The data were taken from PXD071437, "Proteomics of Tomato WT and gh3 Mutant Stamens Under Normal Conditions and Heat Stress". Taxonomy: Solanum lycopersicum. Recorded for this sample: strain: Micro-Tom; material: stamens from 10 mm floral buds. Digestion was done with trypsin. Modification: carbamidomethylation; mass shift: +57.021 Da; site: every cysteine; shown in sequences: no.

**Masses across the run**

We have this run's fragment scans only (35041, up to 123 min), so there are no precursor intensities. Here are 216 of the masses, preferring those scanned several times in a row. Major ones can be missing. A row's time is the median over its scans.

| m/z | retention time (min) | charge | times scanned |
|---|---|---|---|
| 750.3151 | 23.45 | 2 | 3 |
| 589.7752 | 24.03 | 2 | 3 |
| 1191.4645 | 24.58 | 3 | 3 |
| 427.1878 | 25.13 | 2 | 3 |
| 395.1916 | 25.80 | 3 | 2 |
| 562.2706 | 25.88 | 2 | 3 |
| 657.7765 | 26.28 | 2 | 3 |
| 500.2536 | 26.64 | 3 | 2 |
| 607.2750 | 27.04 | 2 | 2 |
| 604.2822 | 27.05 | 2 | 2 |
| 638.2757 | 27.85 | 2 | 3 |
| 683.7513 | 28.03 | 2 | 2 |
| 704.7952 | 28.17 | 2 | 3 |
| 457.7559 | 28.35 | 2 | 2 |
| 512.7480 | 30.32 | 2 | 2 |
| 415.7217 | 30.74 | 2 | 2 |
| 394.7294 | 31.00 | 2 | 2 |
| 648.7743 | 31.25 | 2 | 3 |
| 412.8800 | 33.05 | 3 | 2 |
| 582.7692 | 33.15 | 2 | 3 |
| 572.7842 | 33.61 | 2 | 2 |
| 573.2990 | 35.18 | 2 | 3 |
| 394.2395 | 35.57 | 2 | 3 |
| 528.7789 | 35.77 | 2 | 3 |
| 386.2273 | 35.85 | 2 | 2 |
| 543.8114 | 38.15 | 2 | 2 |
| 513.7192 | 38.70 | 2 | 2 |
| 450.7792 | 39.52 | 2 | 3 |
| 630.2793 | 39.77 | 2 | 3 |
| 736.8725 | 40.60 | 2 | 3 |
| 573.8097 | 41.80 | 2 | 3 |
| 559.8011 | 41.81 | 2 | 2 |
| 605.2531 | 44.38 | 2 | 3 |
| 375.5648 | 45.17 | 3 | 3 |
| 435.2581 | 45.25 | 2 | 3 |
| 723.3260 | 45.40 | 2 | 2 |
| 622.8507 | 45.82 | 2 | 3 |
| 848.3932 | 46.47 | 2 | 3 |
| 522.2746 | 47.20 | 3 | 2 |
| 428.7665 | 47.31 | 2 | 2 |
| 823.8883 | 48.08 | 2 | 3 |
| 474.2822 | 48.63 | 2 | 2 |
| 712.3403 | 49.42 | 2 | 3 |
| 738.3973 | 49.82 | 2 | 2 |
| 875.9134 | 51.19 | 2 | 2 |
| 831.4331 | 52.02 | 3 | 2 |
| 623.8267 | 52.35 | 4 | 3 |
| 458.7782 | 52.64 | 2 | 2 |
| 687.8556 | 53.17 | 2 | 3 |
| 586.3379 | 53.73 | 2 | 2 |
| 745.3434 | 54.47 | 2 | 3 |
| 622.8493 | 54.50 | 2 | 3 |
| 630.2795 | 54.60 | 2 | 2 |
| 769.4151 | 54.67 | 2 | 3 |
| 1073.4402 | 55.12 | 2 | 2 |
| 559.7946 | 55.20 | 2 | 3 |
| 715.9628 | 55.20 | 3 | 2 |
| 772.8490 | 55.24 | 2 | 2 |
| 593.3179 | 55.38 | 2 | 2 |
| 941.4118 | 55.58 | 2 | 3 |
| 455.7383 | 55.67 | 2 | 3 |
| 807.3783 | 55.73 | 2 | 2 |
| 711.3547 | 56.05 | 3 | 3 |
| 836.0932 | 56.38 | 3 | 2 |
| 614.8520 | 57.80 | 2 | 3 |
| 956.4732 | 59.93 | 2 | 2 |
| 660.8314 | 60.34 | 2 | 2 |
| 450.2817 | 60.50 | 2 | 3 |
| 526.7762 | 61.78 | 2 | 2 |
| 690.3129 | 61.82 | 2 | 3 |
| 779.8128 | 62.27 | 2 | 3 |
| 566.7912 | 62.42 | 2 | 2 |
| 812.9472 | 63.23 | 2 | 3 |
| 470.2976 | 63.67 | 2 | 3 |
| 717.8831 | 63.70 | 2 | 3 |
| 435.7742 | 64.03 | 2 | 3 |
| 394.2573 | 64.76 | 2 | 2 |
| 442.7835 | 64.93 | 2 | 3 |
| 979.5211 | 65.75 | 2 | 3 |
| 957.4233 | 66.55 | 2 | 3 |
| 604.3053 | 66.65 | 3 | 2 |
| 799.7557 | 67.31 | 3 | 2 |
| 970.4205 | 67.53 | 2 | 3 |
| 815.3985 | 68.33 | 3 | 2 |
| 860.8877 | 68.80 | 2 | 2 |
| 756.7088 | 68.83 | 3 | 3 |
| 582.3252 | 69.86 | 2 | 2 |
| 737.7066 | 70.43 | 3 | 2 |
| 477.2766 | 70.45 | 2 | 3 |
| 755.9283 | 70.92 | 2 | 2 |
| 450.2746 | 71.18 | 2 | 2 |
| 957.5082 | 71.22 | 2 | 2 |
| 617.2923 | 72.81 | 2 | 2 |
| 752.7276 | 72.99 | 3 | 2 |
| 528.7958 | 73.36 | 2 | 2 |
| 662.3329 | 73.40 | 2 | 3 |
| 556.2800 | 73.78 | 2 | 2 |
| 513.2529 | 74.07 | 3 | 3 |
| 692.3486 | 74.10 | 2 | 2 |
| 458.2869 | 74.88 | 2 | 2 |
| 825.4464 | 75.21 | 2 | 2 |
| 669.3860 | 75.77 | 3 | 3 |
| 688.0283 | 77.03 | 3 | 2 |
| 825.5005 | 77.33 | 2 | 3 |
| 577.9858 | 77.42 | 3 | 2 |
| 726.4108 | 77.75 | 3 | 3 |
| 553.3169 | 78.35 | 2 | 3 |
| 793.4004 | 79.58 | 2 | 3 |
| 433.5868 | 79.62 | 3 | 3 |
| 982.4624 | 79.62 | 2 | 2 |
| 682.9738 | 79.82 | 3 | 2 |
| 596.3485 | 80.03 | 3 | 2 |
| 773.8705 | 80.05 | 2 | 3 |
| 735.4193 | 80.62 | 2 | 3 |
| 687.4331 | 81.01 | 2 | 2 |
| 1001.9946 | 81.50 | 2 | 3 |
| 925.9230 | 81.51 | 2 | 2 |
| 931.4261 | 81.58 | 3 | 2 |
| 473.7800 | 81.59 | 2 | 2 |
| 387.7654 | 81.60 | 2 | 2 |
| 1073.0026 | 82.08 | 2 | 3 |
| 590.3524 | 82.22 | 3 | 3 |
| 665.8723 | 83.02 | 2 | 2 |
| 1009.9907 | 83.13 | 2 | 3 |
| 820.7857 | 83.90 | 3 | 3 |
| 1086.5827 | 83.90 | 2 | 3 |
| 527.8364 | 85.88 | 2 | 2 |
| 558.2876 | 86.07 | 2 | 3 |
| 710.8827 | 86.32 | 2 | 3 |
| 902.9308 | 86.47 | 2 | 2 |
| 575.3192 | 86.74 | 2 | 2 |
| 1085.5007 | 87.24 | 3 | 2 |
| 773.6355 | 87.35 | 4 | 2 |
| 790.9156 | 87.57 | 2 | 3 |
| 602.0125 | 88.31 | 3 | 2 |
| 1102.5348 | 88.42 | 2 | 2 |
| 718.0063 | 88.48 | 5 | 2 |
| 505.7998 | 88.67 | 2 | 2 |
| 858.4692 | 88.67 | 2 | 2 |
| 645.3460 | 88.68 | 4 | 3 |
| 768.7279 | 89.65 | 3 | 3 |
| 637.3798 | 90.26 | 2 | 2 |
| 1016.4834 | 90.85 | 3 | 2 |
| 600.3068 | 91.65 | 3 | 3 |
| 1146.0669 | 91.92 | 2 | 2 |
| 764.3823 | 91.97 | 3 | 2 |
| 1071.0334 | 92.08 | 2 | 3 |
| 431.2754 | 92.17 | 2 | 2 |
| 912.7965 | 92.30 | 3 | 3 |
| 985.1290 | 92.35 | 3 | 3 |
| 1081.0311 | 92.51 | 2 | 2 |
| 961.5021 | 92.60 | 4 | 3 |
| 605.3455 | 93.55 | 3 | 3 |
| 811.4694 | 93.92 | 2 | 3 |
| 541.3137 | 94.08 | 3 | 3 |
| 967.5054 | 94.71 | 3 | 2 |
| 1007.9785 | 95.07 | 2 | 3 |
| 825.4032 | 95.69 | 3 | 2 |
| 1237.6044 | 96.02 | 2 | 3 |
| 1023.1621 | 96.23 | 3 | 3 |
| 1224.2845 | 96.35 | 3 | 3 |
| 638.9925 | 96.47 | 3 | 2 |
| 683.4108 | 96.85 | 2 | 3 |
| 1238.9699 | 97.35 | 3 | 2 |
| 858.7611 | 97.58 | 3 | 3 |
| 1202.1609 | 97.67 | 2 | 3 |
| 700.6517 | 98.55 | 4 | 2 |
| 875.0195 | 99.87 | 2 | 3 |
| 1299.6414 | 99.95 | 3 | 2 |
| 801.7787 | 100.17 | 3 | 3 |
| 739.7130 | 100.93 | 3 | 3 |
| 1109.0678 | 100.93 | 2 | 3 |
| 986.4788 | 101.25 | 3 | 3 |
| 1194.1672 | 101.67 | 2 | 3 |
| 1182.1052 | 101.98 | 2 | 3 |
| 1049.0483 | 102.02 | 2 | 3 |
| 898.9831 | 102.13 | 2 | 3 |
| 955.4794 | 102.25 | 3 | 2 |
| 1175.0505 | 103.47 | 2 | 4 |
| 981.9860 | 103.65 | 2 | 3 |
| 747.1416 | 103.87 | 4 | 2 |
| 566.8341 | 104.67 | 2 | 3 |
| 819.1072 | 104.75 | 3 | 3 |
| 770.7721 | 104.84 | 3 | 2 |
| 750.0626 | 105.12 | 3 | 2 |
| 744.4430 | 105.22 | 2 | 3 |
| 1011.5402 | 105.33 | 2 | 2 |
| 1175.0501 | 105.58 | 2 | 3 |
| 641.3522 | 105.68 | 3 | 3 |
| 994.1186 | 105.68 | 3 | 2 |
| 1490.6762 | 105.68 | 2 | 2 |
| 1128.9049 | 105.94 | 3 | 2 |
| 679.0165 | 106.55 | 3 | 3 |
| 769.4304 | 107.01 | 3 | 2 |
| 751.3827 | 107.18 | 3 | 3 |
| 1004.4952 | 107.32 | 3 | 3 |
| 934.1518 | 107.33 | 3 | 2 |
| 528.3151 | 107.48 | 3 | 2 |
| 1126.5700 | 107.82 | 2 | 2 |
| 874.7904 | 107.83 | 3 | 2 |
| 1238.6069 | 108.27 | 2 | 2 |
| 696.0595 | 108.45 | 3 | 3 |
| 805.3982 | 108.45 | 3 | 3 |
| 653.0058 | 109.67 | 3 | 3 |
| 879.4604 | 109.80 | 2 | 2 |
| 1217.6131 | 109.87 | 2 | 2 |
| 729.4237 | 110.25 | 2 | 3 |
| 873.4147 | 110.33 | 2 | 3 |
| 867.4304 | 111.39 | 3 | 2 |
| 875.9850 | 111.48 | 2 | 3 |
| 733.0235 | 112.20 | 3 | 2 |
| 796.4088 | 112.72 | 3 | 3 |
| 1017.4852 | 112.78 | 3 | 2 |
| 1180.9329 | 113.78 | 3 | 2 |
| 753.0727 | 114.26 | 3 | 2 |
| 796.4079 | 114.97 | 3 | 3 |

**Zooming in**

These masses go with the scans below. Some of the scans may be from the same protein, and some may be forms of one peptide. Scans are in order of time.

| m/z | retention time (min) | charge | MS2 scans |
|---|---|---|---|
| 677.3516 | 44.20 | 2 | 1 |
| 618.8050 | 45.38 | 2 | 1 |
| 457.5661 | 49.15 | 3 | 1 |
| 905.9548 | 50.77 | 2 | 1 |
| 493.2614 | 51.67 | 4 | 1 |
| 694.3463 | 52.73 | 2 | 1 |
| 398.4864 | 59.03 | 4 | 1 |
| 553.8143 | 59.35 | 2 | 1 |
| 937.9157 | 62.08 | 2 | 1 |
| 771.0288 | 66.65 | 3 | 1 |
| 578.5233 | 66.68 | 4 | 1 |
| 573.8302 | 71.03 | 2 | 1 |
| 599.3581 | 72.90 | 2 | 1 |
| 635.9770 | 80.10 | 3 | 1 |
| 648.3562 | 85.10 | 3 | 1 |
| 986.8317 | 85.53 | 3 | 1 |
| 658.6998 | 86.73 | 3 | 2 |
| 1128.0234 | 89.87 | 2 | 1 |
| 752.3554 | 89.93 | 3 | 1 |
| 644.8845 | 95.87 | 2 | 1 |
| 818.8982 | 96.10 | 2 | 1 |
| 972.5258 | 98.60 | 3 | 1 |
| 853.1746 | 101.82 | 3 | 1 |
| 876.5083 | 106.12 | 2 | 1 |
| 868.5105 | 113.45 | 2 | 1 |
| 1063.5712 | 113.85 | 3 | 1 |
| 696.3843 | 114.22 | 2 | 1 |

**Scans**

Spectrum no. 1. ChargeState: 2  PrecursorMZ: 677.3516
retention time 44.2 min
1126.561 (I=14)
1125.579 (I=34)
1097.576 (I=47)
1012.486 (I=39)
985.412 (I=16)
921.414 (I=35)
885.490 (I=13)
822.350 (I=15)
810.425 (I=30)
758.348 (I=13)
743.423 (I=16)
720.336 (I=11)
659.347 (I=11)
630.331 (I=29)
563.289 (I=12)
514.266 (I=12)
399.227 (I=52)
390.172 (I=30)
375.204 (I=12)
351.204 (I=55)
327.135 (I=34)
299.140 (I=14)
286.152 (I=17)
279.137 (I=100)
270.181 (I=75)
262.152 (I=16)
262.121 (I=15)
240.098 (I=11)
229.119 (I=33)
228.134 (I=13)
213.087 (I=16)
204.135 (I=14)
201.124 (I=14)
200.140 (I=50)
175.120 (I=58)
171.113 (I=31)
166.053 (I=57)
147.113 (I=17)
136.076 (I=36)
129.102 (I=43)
Fragment annotation: none
Best candidate: unknown

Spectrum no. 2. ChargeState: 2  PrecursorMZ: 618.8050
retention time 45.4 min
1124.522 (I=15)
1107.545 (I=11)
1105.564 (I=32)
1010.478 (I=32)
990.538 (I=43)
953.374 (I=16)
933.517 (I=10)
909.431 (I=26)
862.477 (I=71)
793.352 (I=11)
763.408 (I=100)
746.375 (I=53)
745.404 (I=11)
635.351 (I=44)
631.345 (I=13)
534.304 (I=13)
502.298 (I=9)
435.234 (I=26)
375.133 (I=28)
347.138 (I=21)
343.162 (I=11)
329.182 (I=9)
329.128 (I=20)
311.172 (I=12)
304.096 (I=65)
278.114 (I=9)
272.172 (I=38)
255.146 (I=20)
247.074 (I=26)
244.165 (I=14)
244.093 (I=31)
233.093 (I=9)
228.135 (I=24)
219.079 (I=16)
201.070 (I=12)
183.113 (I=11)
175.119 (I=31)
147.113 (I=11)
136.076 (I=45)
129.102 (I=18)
Fragment annotation:
imm. Y: 136.08
y1: 175.12
a2: 219.08
int(VQ): 228.14
int(DGA): 244.09
b2: 247.07
y2-17: 255.15
y2: 272.17
b3: 304.10
int(VQT-18): 311.17
int(VQT): 329.18
int(DGAV): 343.16
a4: 347.14
b4: 375.13
y3: 435.23
y4: 534.30
y5: 635.35
y6-18: 745.40
y6: 763.41
y7: 862.48
y8: 933.52
y9: 990.54
y10: 1105.56
Best candidate: MDGAVQTVYPR - firm

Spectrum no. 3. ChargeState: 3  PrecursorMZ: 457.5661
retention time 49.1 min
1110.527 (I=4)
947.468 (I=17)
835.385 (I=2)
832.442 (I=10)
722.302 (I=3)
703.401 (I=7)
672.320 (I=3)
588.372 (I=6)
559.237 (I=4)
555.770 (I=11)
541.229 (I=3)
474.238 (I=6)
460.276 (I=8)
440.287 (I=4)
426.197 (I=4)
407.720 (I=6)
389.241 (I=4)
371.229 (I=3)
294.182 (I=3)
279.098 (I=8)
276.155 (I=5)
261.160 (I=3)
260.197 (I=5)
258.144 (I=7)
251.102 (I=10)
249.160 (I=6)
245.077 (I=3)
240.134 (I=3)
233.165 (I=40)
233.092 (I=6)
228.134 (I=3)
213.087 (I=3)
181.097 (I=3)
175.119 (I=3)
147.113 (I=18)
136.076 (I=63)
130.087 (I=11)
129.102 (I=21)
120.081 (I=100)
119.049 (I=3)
Fragment annotation:
imm. F: 120.08
y1-18: 129.10
y1-17: 130.09
imm. Y: 136.08
y1: 147.11
a2: 233.17
int(DE): 245.08
int(YD-28): 251.10
y2-18: 258.14
b2: 261.16
y2: 276.16
int(YD): 279.10
y3-18: 371.23
y3: 389.24
y7-18^2: 407.72
y4: 460.28
y8^2: 474.24
y9^2: 555.77
y5: 588.37
y6: 703.40
y7: 832.44
y8: 947.47
y9: 1110.53
Best candidate: FIYDEDKALEK - firm

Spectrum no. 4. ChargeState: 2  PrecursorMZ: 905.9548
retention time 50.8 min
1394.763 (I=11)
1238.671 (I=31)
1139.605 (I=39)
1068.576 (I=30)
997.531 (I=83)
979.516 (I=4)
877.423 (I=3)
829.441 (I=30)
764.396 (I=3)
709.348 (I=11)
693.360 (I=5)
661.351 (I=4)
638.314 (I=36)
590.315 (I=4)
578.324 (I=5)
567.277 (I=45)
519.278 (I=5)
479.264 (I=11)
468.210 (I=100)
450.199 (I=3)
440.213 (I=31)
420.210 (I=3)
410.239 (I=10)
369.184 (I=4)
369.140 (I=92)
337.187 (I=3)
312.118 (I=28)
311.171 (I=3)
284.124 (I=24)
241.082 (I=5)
Fragment annotation: none
Best candidate: no peptide assigned

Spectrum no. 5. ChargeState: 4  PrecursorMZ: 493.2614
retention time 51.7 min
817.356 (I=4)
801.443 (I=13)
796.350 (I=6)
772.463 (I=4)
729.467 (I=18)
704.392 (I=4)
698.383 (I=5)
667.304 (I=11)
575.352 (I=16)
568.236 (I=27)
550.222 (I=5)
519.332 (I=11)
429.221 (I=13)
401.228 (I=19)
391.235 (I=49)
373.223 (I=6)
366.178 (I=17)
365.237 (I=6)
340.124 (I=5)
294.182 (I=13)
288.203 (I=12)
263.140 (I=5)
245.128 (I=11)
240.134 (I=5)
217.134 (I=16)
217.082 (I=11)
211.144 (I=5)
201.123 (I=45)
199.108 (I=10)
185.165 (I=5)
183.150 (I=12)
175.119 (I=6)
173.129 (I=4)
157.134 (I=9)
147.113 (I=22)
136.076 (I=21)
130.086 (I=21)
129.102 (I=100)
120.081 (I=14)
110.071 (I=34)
Fragment annotation:
imm. H: 110.07
imm. F: 120.08
y1-18: 129.10
y1-17: 130.09
y1: 147.11
int(PL-28): 183.15
int(TP): 199.11
a2: 201.12
int(PL): 211.14
int(SE): 217.08
int(PF-28): 217.13
int(PF): 245.13
y2: 294.18
int(HSD): 340.12
y6^2: 365.24
b3: 366.18
y3-18: 373.22
y3: 391.24
y4: 519.33
b5-18: 550.22
b5: 568.24
b6: 667.30
y6: 729.47
b7: 796.35
Best candidate: DLHSDVEKSETPLKPFK - firm

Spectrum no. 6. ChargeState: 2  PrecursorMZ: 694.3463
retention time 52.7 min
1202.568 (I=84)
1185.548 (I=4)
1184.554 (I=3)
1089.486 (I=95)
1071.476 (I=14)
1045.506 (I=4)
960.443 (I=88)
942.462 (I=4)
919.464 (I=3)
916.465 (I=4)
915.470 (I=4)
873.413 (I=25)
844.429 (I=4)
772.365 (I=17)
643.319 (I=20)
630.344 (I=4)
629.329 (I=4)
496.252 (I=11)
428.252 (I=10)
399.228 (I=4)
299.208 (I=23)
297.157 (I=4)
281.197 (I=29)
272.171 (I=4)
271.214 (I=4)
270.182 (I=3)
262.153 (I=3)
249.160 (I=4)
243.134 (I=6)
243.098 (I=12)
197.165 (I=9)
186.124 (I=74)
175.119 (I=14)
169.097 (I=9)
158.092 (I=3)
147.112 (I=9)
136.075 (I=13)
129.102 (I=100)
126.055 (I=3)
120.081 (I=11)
Fragment annotation:
imm. F: 120.08
y1-17: 158.09
b2-17: 169.10
y1: 175.12
b2: 186.12
int(LE): 243.13
y2: 262.15
a3: 271.21
b3-18: 281.20
b3: 299.21
b4: 428.25
y4: 496.25
y5: 643.32
y6: 772.37
y7: 873.41
y8: 960.44
y9-18: 1071.48
y9: 1089.49
y10-18: 1184.55
y10-17: 1185.55
y10: 1202.57
Best candidate: GKLESTEFSFSR - firm

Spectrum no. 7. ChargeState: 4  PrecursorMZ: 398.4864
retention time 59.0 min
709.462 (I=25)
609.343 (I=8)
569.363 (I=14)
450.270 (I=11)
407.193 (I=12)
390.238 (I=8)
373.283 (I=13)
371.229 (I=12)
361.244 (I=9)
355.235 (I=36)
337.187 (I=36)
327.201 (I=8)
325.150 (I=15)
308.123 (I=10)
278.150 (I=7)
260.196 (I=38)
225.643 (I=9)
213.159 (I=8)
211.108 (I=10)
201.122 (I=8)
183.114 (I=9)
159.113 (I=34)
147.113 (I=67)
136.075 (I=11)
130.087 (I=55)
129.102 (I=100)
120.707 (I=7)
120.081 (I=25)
Fragment annotation: none
Best candidate: no reliable match

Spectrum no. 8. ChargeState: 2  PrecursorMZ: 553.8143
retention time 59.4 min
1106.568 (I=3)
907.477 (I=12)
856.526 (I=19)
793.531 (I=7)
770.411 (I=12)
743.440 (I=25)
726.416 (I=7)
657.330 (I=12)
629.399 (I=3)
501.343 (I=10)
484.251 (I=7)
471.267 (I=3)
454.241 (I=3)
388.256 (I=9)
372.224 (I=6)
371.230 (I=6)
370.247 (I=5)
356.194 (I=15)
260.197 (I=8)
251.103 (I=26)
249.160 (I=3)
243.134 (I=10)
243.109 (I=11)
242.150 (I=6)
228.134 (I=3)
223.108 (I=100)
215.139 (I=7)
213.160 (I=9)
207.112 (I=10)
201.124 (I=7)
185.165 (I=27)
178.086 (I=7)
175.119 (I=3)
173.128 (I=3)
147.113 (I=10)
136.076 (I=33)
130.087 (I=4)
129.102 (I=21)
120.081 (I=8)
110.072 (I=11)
Fragment annotation:
y1-18: 129.10
y1-17: 130.09
imm. Y: 136.08
y1: 147.11
a2: 223.11
int(IN): 228.13
int(QL): 242.15
int(NQ): 243.11
b2: 251.10
y2: 260.20
int(INQ): 356.19
y3-18: 370.25
y3-17: 371.23
y6^2: 372.22
y3: 388.26
int(NQLQ): 484.25
y4: 501.34
y5: 629.40
y6-17: 726.42
y6: 743.44
y7: 856.53
Best candidate: SYINQLQLK - firm

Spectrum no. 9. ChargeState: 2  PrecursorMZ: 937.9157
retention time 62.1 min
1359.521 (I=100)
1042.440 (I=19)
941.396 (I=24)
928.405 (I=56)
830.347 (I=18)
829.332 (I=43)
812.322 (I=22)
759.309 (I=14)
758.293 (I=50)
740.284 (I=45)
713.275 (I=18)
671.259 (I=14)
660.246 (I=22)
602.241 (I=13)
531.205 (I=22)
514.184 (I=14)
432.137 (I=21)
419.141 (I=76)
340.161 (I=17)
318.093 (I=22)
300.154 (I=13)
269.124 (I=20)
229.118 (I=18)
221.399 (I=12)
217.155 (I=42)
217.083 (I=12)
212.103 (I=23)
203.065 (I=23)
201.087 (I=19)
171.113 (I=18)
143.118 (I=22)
Fragment annotation:
int(AV-28): 143.12
int(AV): 171.11
int(EA): 201.09
b2: 203.07
int(PN): 212.10
int(DT): 217.08
y2: 217.16
int(VE): 229.12
int(PNG): 269.12
int(VEA): 300.15
b3: 318.09
int(PNGA): 340.16
b4: 419.14
int(NSDD): 432.14
b8-18: 740.28
b8: 758.29
b9: 829.33
b10: 928.41
b11: 1042.44
b14: 1359.52
Best candidate: SDDTPNGAAVNSDDVEAVV - firm

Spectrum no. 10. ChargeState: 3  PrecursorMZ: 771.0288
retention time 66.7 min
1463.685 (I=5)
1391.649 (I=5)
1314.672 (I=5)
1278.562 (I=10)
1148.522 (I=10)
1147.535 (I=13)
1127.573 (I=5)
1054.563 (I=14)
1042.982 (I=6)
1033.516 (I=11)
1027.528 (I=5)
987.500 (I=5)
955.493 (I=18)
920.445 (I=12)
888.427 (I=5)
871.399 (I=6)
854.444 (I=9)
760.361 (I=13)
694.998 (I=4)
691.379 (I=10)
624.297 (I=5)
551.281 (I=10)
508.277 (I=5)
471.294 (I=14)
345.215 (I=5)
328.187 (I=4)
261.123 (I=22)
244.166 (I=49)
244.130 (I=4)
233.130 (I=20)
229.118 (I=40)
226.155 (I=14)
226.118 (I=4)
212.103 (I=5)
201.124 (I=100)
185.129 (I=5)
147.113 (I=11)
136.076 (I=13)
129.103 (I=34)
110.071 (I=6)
Fragment annotation:
imm. H: 110.07
y1-18: 129.10
imm. Y: 136.08
y1: 147.11
int(AL): 185.13
a2: 201.12
y2-18: 226.16
b2: 229.12
int(DK): 244.13
y2: 244.17
b3: 328.19
y3: 345.22
y4: 508.28
y17^3: 695.00
y6: 760.36
y7-17: 871.40
y7: 888.43
b8: 920.45
y8: 987.50
b9: 1033.52
y9: 1147.54
y10: 1278.56
y11: 1391.65
Best candidate: DIVDDKYALMCVQHDYTPK - firm

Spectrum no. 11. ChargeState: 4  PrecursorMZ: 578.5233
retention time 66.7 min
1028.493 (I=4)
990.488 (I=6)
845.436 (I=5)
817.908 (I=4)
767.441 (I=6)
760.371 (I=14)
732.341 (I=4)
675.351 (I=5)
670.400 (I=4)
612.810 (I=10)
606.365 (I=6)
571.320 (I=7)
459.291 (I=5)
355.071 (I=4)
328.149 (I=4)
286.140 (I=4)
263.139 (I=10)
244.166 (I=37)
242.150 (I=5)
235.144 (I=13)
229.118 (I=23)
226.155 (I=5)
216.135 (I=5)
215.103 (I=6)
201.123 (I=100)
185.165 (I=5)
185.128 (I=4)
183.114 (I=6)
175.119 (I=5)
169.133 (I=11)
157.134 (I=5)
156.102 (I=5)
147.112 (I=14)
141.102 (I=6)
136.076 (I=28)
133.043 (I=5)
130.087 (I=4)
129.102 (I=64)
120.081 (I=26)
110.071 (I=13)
The same neutral mass as scan 10, at another charge and at about the same time. Recurring here: scan 10's b2, y1, y2 and y6.
Fragment annotation:
imm. H: 110.07
y1-18: 129.10
y1-17: 130.09
imm. C(cam): 133.04
imm. Y: 136.08
y1: 147.11
int(AL-28): 157.13
int(AL): 185.13
a2: 201.12
int(VD): 215.10
y2-18: 226.16
b2: 229.12
y2: 244.17
y6: 760.37
Best candidate: DIVDDKYALMCVQHDYTPK - tentative

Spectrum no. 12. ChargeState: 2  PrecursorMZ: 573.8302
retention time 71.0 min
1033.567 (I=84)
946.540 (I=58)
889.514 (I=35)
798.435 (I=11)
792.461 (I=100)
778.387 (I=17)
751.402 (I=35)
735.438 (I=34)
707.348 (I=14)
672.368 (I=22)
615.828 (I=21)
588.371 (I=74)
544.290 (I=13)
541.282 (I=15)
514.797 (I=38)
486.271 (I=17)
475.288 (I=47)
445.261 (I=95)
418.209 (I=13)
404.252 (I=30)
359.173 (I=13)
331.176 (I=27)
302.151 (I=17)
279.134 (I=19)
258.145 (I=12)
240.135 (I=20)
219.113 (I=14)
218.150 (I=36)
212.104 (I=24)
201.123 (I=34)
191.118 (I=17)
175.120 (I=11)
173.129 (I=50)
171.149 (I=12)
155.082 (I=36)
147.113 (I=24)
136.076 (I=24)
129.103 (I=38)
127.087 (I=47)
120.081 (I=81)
Fragment annotation:
imm. F: 120.08
int(GP-28): 127.09
y1-18: 129.10
y1: 147.11
int(GP): 155.08
a2: 173.13
b2: 201.12
int(GPG): 212.10
y2: 218.15
b3-18: 240.14
b3: 258.15
int(PGF): 302.15
int(GPGF): 359.17
y4: 404.25
y9^2: 445.26
y5: 475.29
int(PGFLA): 486.27
b6-18: 541.28
y6: 588.37
b7: 672.37
y7: 735.44
y8: 792.46
y9: 889.51
y10: 946.54
y11: 1033.57
Best candidate: ISGPGFLASVAK - firm

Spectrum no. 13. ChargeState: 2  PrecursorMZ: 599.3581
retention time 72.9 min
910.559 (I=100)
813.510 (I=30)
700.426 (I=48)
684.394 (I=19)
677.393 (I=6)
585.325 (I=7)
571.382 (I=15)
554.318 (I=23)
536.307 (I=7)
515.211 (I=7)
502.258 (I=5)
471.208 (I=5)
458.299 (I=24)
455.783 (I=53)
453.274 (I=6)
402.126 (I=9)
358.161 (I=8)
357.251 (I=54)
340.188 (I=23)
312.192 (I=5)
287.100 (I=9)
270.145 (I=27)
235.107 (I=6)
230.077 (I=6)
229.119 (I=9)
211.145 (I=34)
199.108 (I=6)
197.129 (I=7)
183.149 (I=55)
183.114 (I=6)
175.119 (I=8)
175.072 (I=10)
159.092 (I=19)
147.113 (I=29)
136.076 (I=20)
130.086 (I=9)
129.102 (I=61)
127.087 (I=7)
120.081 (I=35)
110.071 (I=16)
Fragment annotation:
y1-18: 129.10
y1-17: 130.09
y1: 147.11
b2: 175.07
int(IP-28): 183.15
int(TP): 199.11
int(IP): 211.15
b3-18: 270.15
int(ITP): 312.19
int(PLE): 340.19
y3: 357.25
int(IPLE): 453.27
y8^2: 455.78
y4: 458.30
int(PLEIT): 554.32
y5: 571.38
y6: 700.43
y7: 813.51
y8: 910.56
Best candidate: SSIPLEITPIK - firm

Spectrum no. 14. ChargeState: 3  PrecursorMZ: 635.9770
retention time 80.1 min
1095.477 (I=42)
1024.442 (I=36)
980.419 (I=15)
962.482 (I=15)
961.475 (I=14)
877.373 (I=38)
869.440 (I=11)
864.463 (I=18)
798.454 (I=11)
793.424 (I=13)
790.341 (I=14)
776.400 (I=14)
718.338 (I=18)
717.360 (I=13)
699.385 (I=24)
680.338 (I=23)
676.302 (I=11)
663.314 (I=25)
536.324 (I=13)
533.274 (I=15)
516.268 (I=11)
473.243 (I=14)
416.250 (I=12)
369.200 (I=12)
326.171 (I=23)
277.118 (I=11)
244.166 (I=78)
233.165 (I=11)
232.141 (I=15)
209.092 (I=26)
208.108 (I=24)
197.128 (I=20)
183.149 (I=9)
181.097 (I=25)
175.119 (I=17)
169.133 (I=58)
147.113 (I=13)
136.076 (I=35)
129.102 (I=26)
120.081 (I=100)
Fragment annotation:
imm. F: 120.08
int(PV-28): 169.13
y1: 175.12
int(PV): 197.13
b2-18: 208.11
b2-17: 209.09
y2: 232.14
int(EF): 277.12
int(PVE): 326.17
y3: 369.20
int(PVEF): 473.24
y4: 516.27
b5-18: 533.27
y5: 676.30
b6-18: 680.34
y6: 790.34
b7-18: 793.42
b8-18: 864.46
y7: 877.37
y8: 1024.44
y9: 1095.48
Best candidate: QPPVEFIAFSNCFHGR - good

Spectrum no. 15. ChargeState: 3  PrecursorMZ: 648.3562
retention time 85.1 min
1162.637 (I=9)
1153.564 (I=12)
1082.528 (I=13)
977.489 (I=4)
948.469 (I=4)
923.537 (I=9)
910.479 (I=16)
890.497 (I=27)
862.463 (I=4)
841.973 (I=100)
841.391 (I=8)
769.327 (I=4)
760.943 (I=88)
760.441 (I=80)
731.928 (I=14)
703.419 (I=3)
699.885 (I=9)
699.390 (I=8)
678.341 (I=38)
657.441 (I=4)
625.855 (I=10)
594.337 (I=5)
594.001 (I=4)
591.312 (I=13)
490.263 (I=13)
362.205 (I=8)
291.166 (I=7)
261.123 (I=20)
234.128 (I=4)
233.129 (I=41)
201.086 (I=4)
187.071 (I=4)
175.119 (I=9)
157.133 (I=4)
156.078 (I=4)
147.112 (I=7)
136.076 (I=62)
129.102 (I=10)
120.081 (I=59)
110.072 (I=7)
Fragment annotation:
imm. F: 120.08
imm. Y: 136.08
y1: 175.12
a2: 233.13
b2: 261.12
y16^3: 594.00
b11^2: 594.34
y12^2: 703.42
y13^2: 731.93
y14^2: 760.44
y14^2 13C: 760.94
y15^2: 841.97
y16^2: 890.50
y8: 910.48
y10-17: 1162.64
Best candidate: YPYGGIILRPGFIYGTR - firm

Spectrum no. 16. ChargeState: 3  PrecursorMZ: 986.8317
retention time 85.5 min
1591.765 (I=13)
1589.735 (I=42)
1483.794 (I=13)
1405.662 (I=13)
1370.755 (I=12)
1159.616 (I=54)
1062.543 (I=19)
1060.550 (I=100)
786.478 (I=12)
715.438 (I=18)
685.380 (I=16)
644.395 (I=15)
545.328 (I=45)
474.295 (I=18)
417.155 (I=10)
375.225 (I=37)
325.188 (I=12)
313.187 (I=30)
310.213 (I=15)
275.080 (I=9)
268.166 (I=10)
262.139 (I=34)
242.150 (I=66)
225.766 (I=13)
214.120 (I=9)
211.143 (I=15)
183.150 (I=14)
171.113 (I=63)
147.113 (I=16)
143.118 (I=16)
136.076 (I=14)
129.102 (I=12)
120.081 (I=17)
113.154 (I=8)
Fragment annotation:
imm. F: 120.08
y1-18: 129.10
imm. Y: 136.08
a2: 143.12
y1: 147.11
b2: 171.11
int(PL-28): 183.15
int(PL): 211.14
int(AAA): 214.12
b3: 242.15
y2: 262.14
int(GPL): 268.17
int(CN): 275.08
int(PLV): 310.21
b4: 313.19
int(GGPL): 325.19
y3: 375.23
int(CNAA): 417.16
y4: 474.30
y5: 545.33
y6: 644.40
y13^2: 685.38
y7: 715.44
y8: 786.48
y10: 1060.55
y11: 1159.62
y15: 1483.79
b17: 1589.74
Best candidate: VAAAINYGDHGSTFAGGPLVCNAAVAVLDK - firm

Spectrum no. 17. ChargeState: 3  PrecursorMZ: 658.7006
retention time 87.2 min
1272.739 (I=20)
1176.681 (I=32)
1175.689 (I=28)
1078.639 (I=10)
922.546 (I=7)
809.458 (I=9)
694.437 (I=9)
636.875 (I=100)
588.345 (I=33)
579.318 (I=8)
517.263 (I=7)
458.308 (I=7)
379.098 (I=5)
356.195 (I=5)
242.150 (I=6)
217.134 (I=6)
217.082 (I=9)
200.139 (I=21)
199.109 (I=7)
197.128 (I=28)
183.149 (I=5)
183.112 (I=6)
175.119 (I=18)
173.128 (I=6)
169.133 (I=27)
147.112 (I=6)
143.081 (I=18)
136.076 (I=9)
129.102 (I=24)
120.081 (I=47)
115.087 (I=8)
Fragment annotation:
a2: 115.09
imm. F: 120.08
b2: 143.08
int(PV-28): 169.13
y1: 175.12
int(PV): 197.13
int(TD): 217.08
y4: 458.31
y11^2: 588.35
y12^2: 636.88
y6: 694.44
y7: 809.46
y8: 922.55
y10: 1078.64
y11: 1175.69
y12: 1272.74
Best candidate: AATDPVFPPGVIDVHGILR - firm

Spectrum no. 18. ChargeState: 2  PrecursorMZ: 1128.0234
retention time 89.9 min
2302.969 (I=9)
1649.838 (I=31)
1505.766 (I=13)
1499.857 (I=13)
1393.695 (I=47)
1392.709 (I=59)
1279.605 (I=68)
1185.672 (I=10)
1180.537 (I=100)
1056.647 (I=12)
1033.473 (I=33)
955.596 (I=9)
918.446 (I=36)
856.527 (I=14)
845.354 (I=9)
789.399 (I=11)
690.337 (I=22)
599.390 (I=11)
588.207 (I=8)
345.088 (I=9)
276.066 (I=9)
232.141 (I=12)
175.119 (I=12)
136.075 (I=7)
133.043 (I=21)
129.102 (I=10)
Fragment annotation:
imm. C(cam): 133.04
y1: 175.12
y2: 232.14
int(CD): 276.07
b6-18: 588.21
y6: 690.34
y7: 789.40
b9-18: 845.35
y8: 918.45
y9: 1033.47
y10: 1180.54
y11: 1279.61
y12: 1392.71
y13: 1505.77
y15: 1649.84
Best candidate: TACDSAGSLLVFDEVQCGLGR - firm
Likely also present: LKPPFPANAGLYGCPTTVTNVETVAVSPTILR (3+, m/z 1128.60): y5 599.39, y8 856.53, y9 955.60, y10 1056.65

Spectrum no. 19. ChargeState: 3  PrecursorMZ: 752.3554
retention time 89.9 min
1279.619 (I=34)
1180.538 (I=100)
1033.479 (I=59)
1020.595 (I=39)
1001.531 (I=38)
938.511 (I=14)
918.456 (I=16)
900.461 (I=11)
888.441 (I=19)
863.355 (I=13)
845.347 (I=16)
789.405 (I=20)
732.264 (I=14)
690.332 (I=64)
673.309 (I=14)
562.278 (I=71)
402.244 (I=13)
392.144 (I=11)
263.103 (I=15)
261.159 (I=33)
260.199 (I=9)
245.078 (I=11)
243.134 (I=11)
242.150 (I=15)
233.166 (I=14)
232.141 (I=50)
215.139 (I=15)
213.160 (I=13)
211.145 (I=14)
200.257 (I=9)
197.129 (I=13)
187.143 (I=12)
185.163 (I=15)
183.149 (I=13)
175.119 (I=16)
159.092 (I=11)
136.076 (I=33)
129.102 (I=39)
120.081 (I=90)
Same neutral mass as scan 18, at another charge and at about the same time. The peaks in common include that scan's y1, y2, y6, y7, y8, y9, y10 and y11.
Fragment annotation:
imm. F: 120.08
y1: 175.12
int(LV-28): 185.16
int(LV): 213.16
y2: 232.14
int(DE): 245.08
int(FD): 263.10
int(FDE): 392.14
y4: 402.24
y5: 562.28
y6-17: 673.31
y6: 690.33
b8-18: 732.26
y7: 789.41
b9-18: 845.35
b9: 863.36
y8: 918.46
y9: 1033.48
y10: 1180.54
y11: 1279.62
Best candidate: TACDSAGSLLVFDEVQCGLGR - firm

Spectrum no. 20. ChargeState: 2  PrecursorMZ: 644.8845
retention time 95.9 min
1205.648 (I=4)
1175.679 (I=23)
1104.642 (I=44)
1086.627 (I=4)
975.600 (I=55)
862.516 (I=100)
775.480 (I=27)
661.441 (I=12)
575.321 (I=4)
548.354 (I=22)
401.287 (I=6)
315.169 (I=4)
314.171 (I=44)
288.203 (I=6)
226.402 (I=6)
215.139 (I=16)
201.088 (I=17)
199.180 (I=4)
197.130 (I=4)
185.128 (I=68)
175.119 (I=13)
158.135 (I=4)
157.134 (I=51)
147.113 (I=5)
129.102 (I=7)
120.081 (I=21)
Fragment annotation:
imm. F: 120.08
a2: 157.13
y1: 175.12
b2: 185.13
int(AE): 201.09
y2: 288.20
b3: 314.17
y3: 401.29
y4: 548.35
y5: 661.44
y6: 775.48
y7: 862.52
y8: 975.60
y9-18: 1086.63
y9: 1104.64
y10: 1175.68
Best candidate: LAEISNLFILR - firm

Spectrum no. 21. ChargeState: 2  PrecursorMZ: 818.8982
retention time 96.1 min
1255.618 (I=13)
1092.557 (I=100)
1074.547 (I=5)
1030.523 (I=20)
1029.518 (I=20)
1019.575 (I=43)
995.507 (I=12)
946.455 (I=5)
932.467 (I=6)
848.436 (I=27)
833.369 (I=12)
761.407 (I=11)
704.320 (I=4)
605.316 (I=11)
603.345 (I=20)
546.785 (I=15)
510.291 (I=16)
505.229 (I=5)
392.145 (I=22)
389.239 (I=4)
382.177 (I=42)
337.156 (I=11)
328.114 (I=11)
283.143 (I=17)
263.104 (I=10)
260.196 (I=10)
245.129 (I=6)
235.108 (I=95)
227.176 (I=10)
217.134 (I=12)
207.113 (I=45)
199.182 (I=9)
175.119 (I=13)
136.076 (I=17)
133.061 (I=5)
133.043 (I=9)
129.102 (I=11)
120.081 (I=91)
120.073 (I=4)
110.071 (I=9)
Fragment annotation:
imm. F: 120.08
y1-18: 129.10
imm. Y: 136.08
a2: 207.11
int(PF-28): 217.13
b2: 235.11
int(PF): 245.13
y2: 260.20
b3: 382.18
y3: 389.24
y10^2: 546.79
y5: 605.32
y7: 761.41
y8: 848.44
y9: 995.51
y10-18: 1074.55
y10: 1092.56
y11: 1255.62
Best candidate: SFFYPFSGVTDELK - firm

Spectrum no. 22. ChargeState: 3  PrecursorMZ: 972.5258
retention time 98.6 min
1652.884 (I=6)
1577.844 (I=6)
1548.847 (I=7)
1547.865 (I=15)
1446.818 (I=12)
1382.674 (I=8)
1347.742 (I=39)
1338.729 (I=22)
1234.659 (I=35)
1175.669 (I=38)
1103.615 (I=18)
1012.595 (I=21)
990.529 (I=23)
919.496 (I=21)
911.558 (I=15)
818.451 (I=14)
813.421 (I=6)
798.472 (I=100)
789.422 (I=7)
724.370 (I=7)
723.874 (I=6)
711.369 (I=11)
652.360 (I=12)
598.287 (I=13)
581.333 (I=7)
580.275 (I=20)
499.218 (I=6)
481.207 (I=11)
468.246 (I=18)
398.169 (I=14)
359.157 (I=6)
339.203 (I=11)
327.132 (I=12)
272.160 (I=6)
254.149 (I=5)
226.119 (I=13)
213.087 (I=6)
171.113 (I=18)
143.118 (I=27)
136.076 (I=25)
Fragment annotation:
imm. Y: 136.08
a2: 143.12
b2: 171.11
int(PQ): 226.12
b3-18: 254.15
b3: 272.16
int(YY): 327.13
int(LPQ): 339.20
int(TEQ): 359.16
int(PQLE): 468.25
int(PQLEL): 581.33
b14-18^2: 723.87
b14-17^2: 724.37
b15^2: 789.42
y7: 798.47
b8: 813.42
y8: 911.56
y9: 1012.60
y10: 1175.67
y11: 1338.73
y13-18: 1547.87
y13-17: 1548.85
b15: 1577.84
y14: 1652.88
Best candidate: AVTEQANVLTHVSNLYYTLPQLELAK - good

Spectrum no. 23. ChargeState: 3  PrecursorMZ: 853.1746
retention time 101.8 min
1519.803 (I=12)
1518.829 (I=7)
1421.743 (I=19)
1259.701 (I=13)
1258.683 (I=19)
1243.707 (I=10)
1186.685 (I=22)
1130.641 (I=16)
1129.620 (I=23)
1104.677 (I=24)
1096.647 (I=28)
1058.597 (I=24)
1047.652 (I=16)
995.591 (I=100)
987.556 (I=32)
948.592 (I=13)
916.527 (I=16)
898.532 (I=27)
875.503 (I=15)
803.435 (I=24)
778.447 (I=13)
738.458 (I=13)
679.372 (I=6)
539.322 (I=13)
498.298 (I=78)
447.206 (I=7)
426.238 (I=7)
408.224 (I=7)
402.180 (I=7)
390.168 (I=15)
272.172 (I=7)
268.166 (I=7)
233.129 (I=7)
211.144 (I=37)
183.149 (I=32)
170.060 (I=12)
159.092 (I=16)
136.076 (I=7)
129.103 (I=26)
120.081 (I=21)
Fragment annotation:
imm. F: 120.08
y1-18: 129.10
int(PL-28): 183.15
int(PL): 211.14
int(GPL): 268.17
int(PPVN): 408.22
int(PLSQ): 426.24
y10^2: 498.30
int(PLSQI): 539.32
b7: 738.46
y9: 898.53
b9: 948.59
y10: 995.59
b10: 1047.65
y11: 1096.65
b11: 1104.68
y12: 1243.71
Best candidate: AKPLSQIPLVGPLFTPPVNVTAVAK - good
Likely also present: WPYEAAAIAFEAIPR (2+, m/z 852.94): y2 272.17, b3 447.21, y8 916.53, y10 1058.60, y12 1258.68, y13 1421.74

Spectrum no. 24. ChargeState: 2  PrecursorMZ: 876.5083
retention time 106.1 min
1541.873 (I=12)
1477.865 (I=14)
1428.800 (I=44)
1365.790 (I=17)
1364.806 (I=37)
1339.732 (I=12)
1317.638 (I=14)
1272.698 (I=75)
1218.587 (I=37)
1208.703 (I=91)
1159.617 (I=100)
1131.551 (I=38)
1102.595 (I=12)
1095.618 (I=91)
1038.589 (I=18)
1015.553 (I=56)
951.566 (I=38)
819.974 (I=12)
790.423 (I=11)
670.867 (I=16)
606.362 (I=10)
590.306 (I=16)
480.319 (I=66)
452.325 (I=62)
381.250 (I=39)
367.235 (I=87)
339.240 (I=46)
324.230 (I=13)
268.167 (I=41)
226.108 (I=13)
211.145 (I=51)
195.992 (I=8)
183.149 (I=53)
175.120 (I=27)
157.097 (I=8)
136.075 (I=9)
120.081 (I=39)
Fragment annotation:
int(GV): 157.10
y1: 175.12
a2: 183.15
b2: 211.15
int(PLG): 268.17
b3: 324.23
int(PLGV): 367.24
b4: 381.25
a5: 452.33
b5: 480.32
y15^2: 819.97
y8-64: 951.57
y8: 1015.55
y9-64: 1038.59
y10-64: 1095.62
y9: 1102.60
y10: 1159.62
y11-64: 1208.70
y11: 1272.70
y13: 1428.80
y14: 1541.87
Best candidate: LPLGVIGSPLEM(ox)ILQR - firm

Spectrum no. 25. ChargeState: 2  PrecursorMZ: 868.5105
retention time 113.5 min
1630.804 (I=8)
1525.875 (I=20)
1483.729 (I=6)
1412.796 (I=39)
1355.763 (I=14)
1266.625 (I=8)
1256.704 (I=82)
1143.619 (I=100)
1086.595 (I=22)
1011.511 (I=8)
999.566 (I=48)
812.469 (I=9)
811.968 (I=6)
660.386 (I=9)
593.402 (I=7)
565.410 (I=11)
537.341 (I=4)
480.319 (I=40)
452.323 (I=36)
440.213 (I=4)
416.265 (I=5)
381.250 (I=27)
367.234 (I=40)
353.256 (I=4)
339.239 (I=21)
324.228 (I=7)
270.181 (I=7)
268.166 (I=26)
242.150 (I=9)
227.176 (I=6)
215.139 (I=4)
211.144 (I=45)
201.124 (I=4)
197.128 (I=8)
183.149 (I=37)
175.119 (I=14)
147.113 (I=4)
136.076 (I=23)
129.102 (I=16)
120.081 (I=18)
Against scan 24, the neutral mass is about 16.00 Da lighter. Shared peaks include that scan's b2, b3, b4, b5 and y1. Moved by the same mass: that scan's y8 to 999.57, y9 to 1086.60, y10 to 1143.62, y11 to 1256.70, y13 to 1412.80.
Fragment annotation:
y1: 175.12
a2: 183.15
b2: 211.14
int(IL): 227.18
int(LQ): 242.15
int(PLG): 268.17
int(LGV): 270.18
b3: 324.23
a4: 353.26
int(PLGV): 367.23
b4: 381.25
y3: 416.27
a5: 452.32
b5: 480.32
int(PLGVIG): 537.34
a6: 565.41
b6: 593.40
y5: 660.39
y15^2: 811.97
y15^2 13C: 812.47
y8: 999.57
y9: 1086.60
y10: 1143.62
y11: 1256.70
y12: 1355.76
y13: 1412.80
y14: 1525.88
Best candidate: LPLGVIGSPLEMILQR - firm

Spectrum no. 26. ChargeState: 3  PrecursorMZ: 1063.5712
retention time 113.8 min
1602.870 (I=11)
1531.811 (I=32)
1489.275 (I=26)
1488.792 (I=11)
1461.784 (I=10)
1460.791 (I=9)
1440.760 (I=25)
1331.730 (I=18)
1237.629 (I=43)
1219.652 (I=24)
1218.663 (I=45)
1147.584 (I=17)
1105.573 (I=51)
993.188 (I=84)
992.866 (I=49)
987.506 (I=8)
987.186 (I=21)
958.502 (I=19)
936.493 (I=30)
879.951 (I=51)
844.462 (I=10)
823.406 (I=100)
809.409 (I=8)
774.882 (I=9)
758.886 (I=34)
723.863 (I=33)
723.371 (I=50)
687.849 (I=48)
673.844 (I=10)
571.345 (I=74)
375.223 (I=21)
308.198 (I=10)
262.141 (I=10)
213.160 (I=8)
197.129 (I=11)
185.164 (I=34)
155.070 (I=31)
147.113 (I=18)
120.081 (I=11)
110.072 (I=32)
Fragment annotation:
imm. H: 110.07
imm. F: 120.08
y1: 147.11
a2: 185.16
b2: 213.16
y2: 262.14
int(PPL): 308.20
y3: 375.22
y5: 571.35
y7: 844.46
y8: 958.50
y9: 1105.57
y10: 1218.66
y11: 1331.73
y12: 1460.79
y12 13C: 1461.78
y26^2: 1488.79
y13: 1531.81
y14: 1602.87
Best candidate: LVPPLTITEQELDHAAEILFNCLPVLDK - good

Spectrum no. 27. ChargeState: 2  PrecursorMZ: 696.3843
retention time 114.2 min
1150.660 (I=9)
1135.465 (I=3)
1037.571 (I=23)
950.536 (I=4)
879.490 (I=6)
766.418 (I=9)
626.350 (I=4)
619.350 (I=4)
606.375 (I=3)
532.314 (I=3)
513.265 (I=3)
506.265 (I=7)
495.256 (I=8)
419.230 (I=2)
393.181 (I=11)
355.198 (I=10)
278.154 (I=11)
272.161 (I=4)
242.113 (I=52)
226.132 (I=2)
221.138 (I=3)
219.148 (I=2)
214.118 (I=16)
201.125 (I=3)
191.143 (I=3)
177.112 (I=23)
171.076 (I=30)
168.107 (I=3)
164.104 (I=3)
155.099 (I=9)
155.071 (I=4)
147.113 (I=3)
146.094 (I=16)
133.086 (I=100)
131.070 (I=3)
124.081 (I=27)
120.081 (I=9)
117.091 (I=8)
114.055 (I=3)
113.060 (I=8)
Fragment annotation:
b1: 114.06
imm. F: 120.08
y1: 147.11
b2: 171.08
int(IS): 201.13
a3: 214.12
b3: 242.11
int(AIS): 272.16
y2: 278.15
b4: 355.20
y3: 393.18
int(SALF): 419.23
b6-18: 495.26
y4: 506.27
b6: 513.27
y5: 619.35
b7: 626.35
y6: 766.42
y8: 950.54
y9: 1037.57
y10: 1150.66
Best candidate: (ac)-AGAISALFLLDMK - firm

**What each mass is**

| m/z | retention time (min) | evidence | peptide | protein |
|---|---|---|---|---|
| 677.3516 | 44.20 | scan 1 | no label | - |
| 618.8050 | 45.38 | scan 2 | MDGAVQTVYPR | Auxin-responsive protein (A0A3Q7FWR8) |
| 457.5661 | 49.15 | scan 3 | FIYDEDKALEK | Localized to the inner membrane of the chloroplast (A0A3Q7GCM6) |
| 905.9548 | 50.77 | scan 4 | no label | - |
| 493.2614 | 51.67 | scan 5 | DLHSDVEKSETPLKPFK | Auxin-responsive protein (A0A3Q7FWR8) |
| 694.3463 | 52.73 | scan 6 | GKLESTEFSFSR | Auxin-responsive protein (A0A3Q7FWR8) |
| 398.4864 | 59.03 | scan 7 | no label | - |
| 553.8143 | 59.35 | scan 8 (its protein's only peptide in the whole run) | SYINQLQLK | Uncharacterized protein (K4BSD1) (rests on one peptide) |
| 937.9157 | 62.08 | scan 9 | SDDTPNGAAVNSDDVEAVV | Localized to the inner membrane of the chloroplast (A0A3Q7GCM6) |
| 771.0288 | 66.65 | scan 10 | DIVDDKYALMCVQHDYTPK | Auxin-responsive protein (A0A3Q7FWR8) |
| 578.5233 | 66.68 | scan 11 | DIVDDKYALMCVQHDYTPK (uncertain) | Auxin-responsive protein (A0A3Q7FWR8), if the peptide is right |
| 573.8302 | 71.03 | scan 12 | ISGPGFLASVAK | NAOAT |
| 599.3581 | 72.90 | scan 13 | SSIPLEITPIK | Auxin-responsive protein (A0A3Q7FWR8) |
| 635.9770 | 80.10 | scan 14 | QPPVEFIAFSNCFHGR | NAOAT |
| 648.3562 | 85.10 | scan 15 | YPYGGIILRPGFIYGTR | NAD(P)-binding domain-containing protein (A0A3Q7IE43) |
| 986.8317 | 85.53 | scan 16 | VAAAINYGDHGSTFAGGPLVCNAAVAVLDK | NAOAT |
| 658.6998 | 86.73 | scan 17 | AATDPVFPPGVIDVHGILR | NAD(P)-binding domain-containing protein (A0A3Q7IE43) |
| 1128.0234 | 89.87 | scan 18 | TACDSAGSLLVFDEVQCGLGR | NAOAT |
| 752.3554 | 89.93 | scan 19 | TACDSAGSLLVFDEVQCGLGR | NAOAT |
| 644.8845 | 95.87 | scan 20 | LAEISNLFILR | Gfo/Idh/MocA-like oxidoreductase N-terminal domain-containing protein (A0A3Q7ERD0) |
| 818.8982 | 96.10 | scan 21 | SFFYPFSGVTDELK | Gfo/Idh/MocA-like oxidoreductase N-terminal domain-containing protein (A0A3Q7ERD0) |
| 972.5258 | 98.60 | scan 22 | AVTEQANVLTHVSNLYYTLPQLELAK | NAOAT |
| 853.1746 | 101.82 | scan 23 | AKPLSQIPLVGPLFTPPVNVTAVAK | NAD(P)-binding domain-containing protein (A0A3Q7IE43) |
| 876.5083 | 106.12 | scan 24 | LPLGVIGSPLEM(ox)ILQR | NAD(P)-binding domain-containing protein (A0A3Q7IE43) |
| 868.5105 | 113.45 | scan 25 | LPLGVIGSPLEMILQR | NAD(P)-binding domain-containing protein (A0A3Q7IE43) |
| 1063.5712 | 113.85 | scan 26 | LVPPLTITEQELDHAAEILFNCLPVLDK | NAOAT |
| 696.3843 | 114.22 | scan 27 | (ac)-AGAISALFLLDMK | MHD domain-containing protein (A0A3Q7H171) |

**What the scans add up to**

- Scans 2, 5, 6, 10 and 13: 5 peptides of Auxin-responsive protein (A0A3Q7FWR8). These scans cover residues 210-226, 250-260, 275-286, 317-335 and 340-350 of its 457 residues. Scan 11 may belong here too.
- Scans 3 and 9: 2 peptides of Localized to the inner membrane of the chloroplast (LOC101264321, A0A3Q7GCM6). These scans cover residues 116-126 and 151-169 of its 169 residues.
- Scans 12, 14, 16, 18, 19, 22 and 26: 6 peptides of acetylornithine transaminase (NAOAT, A0A3Q7HTC1). These scans cover residues 116-141, 182-197, 268-288, 326-367 and 429-456 of its 460 residues.
- Scans 15, 17, 23, 24 and 25: 4 peptides of NAD(P)-binding domain-containing protein (LOC101267829, A0A3Q7IE43). These scans cover residues 189-205, 212-252 and 257-275 of its 282 residues.
- Scans 20 and 21: 2 peptides of Gfo/Idh/MocA-like oxidoreductase N-terminal domain-containing protein (LOC101248809, A0A3Q7ERD0). These scans cover residues 24-34 and 292-305 of its 359 residues.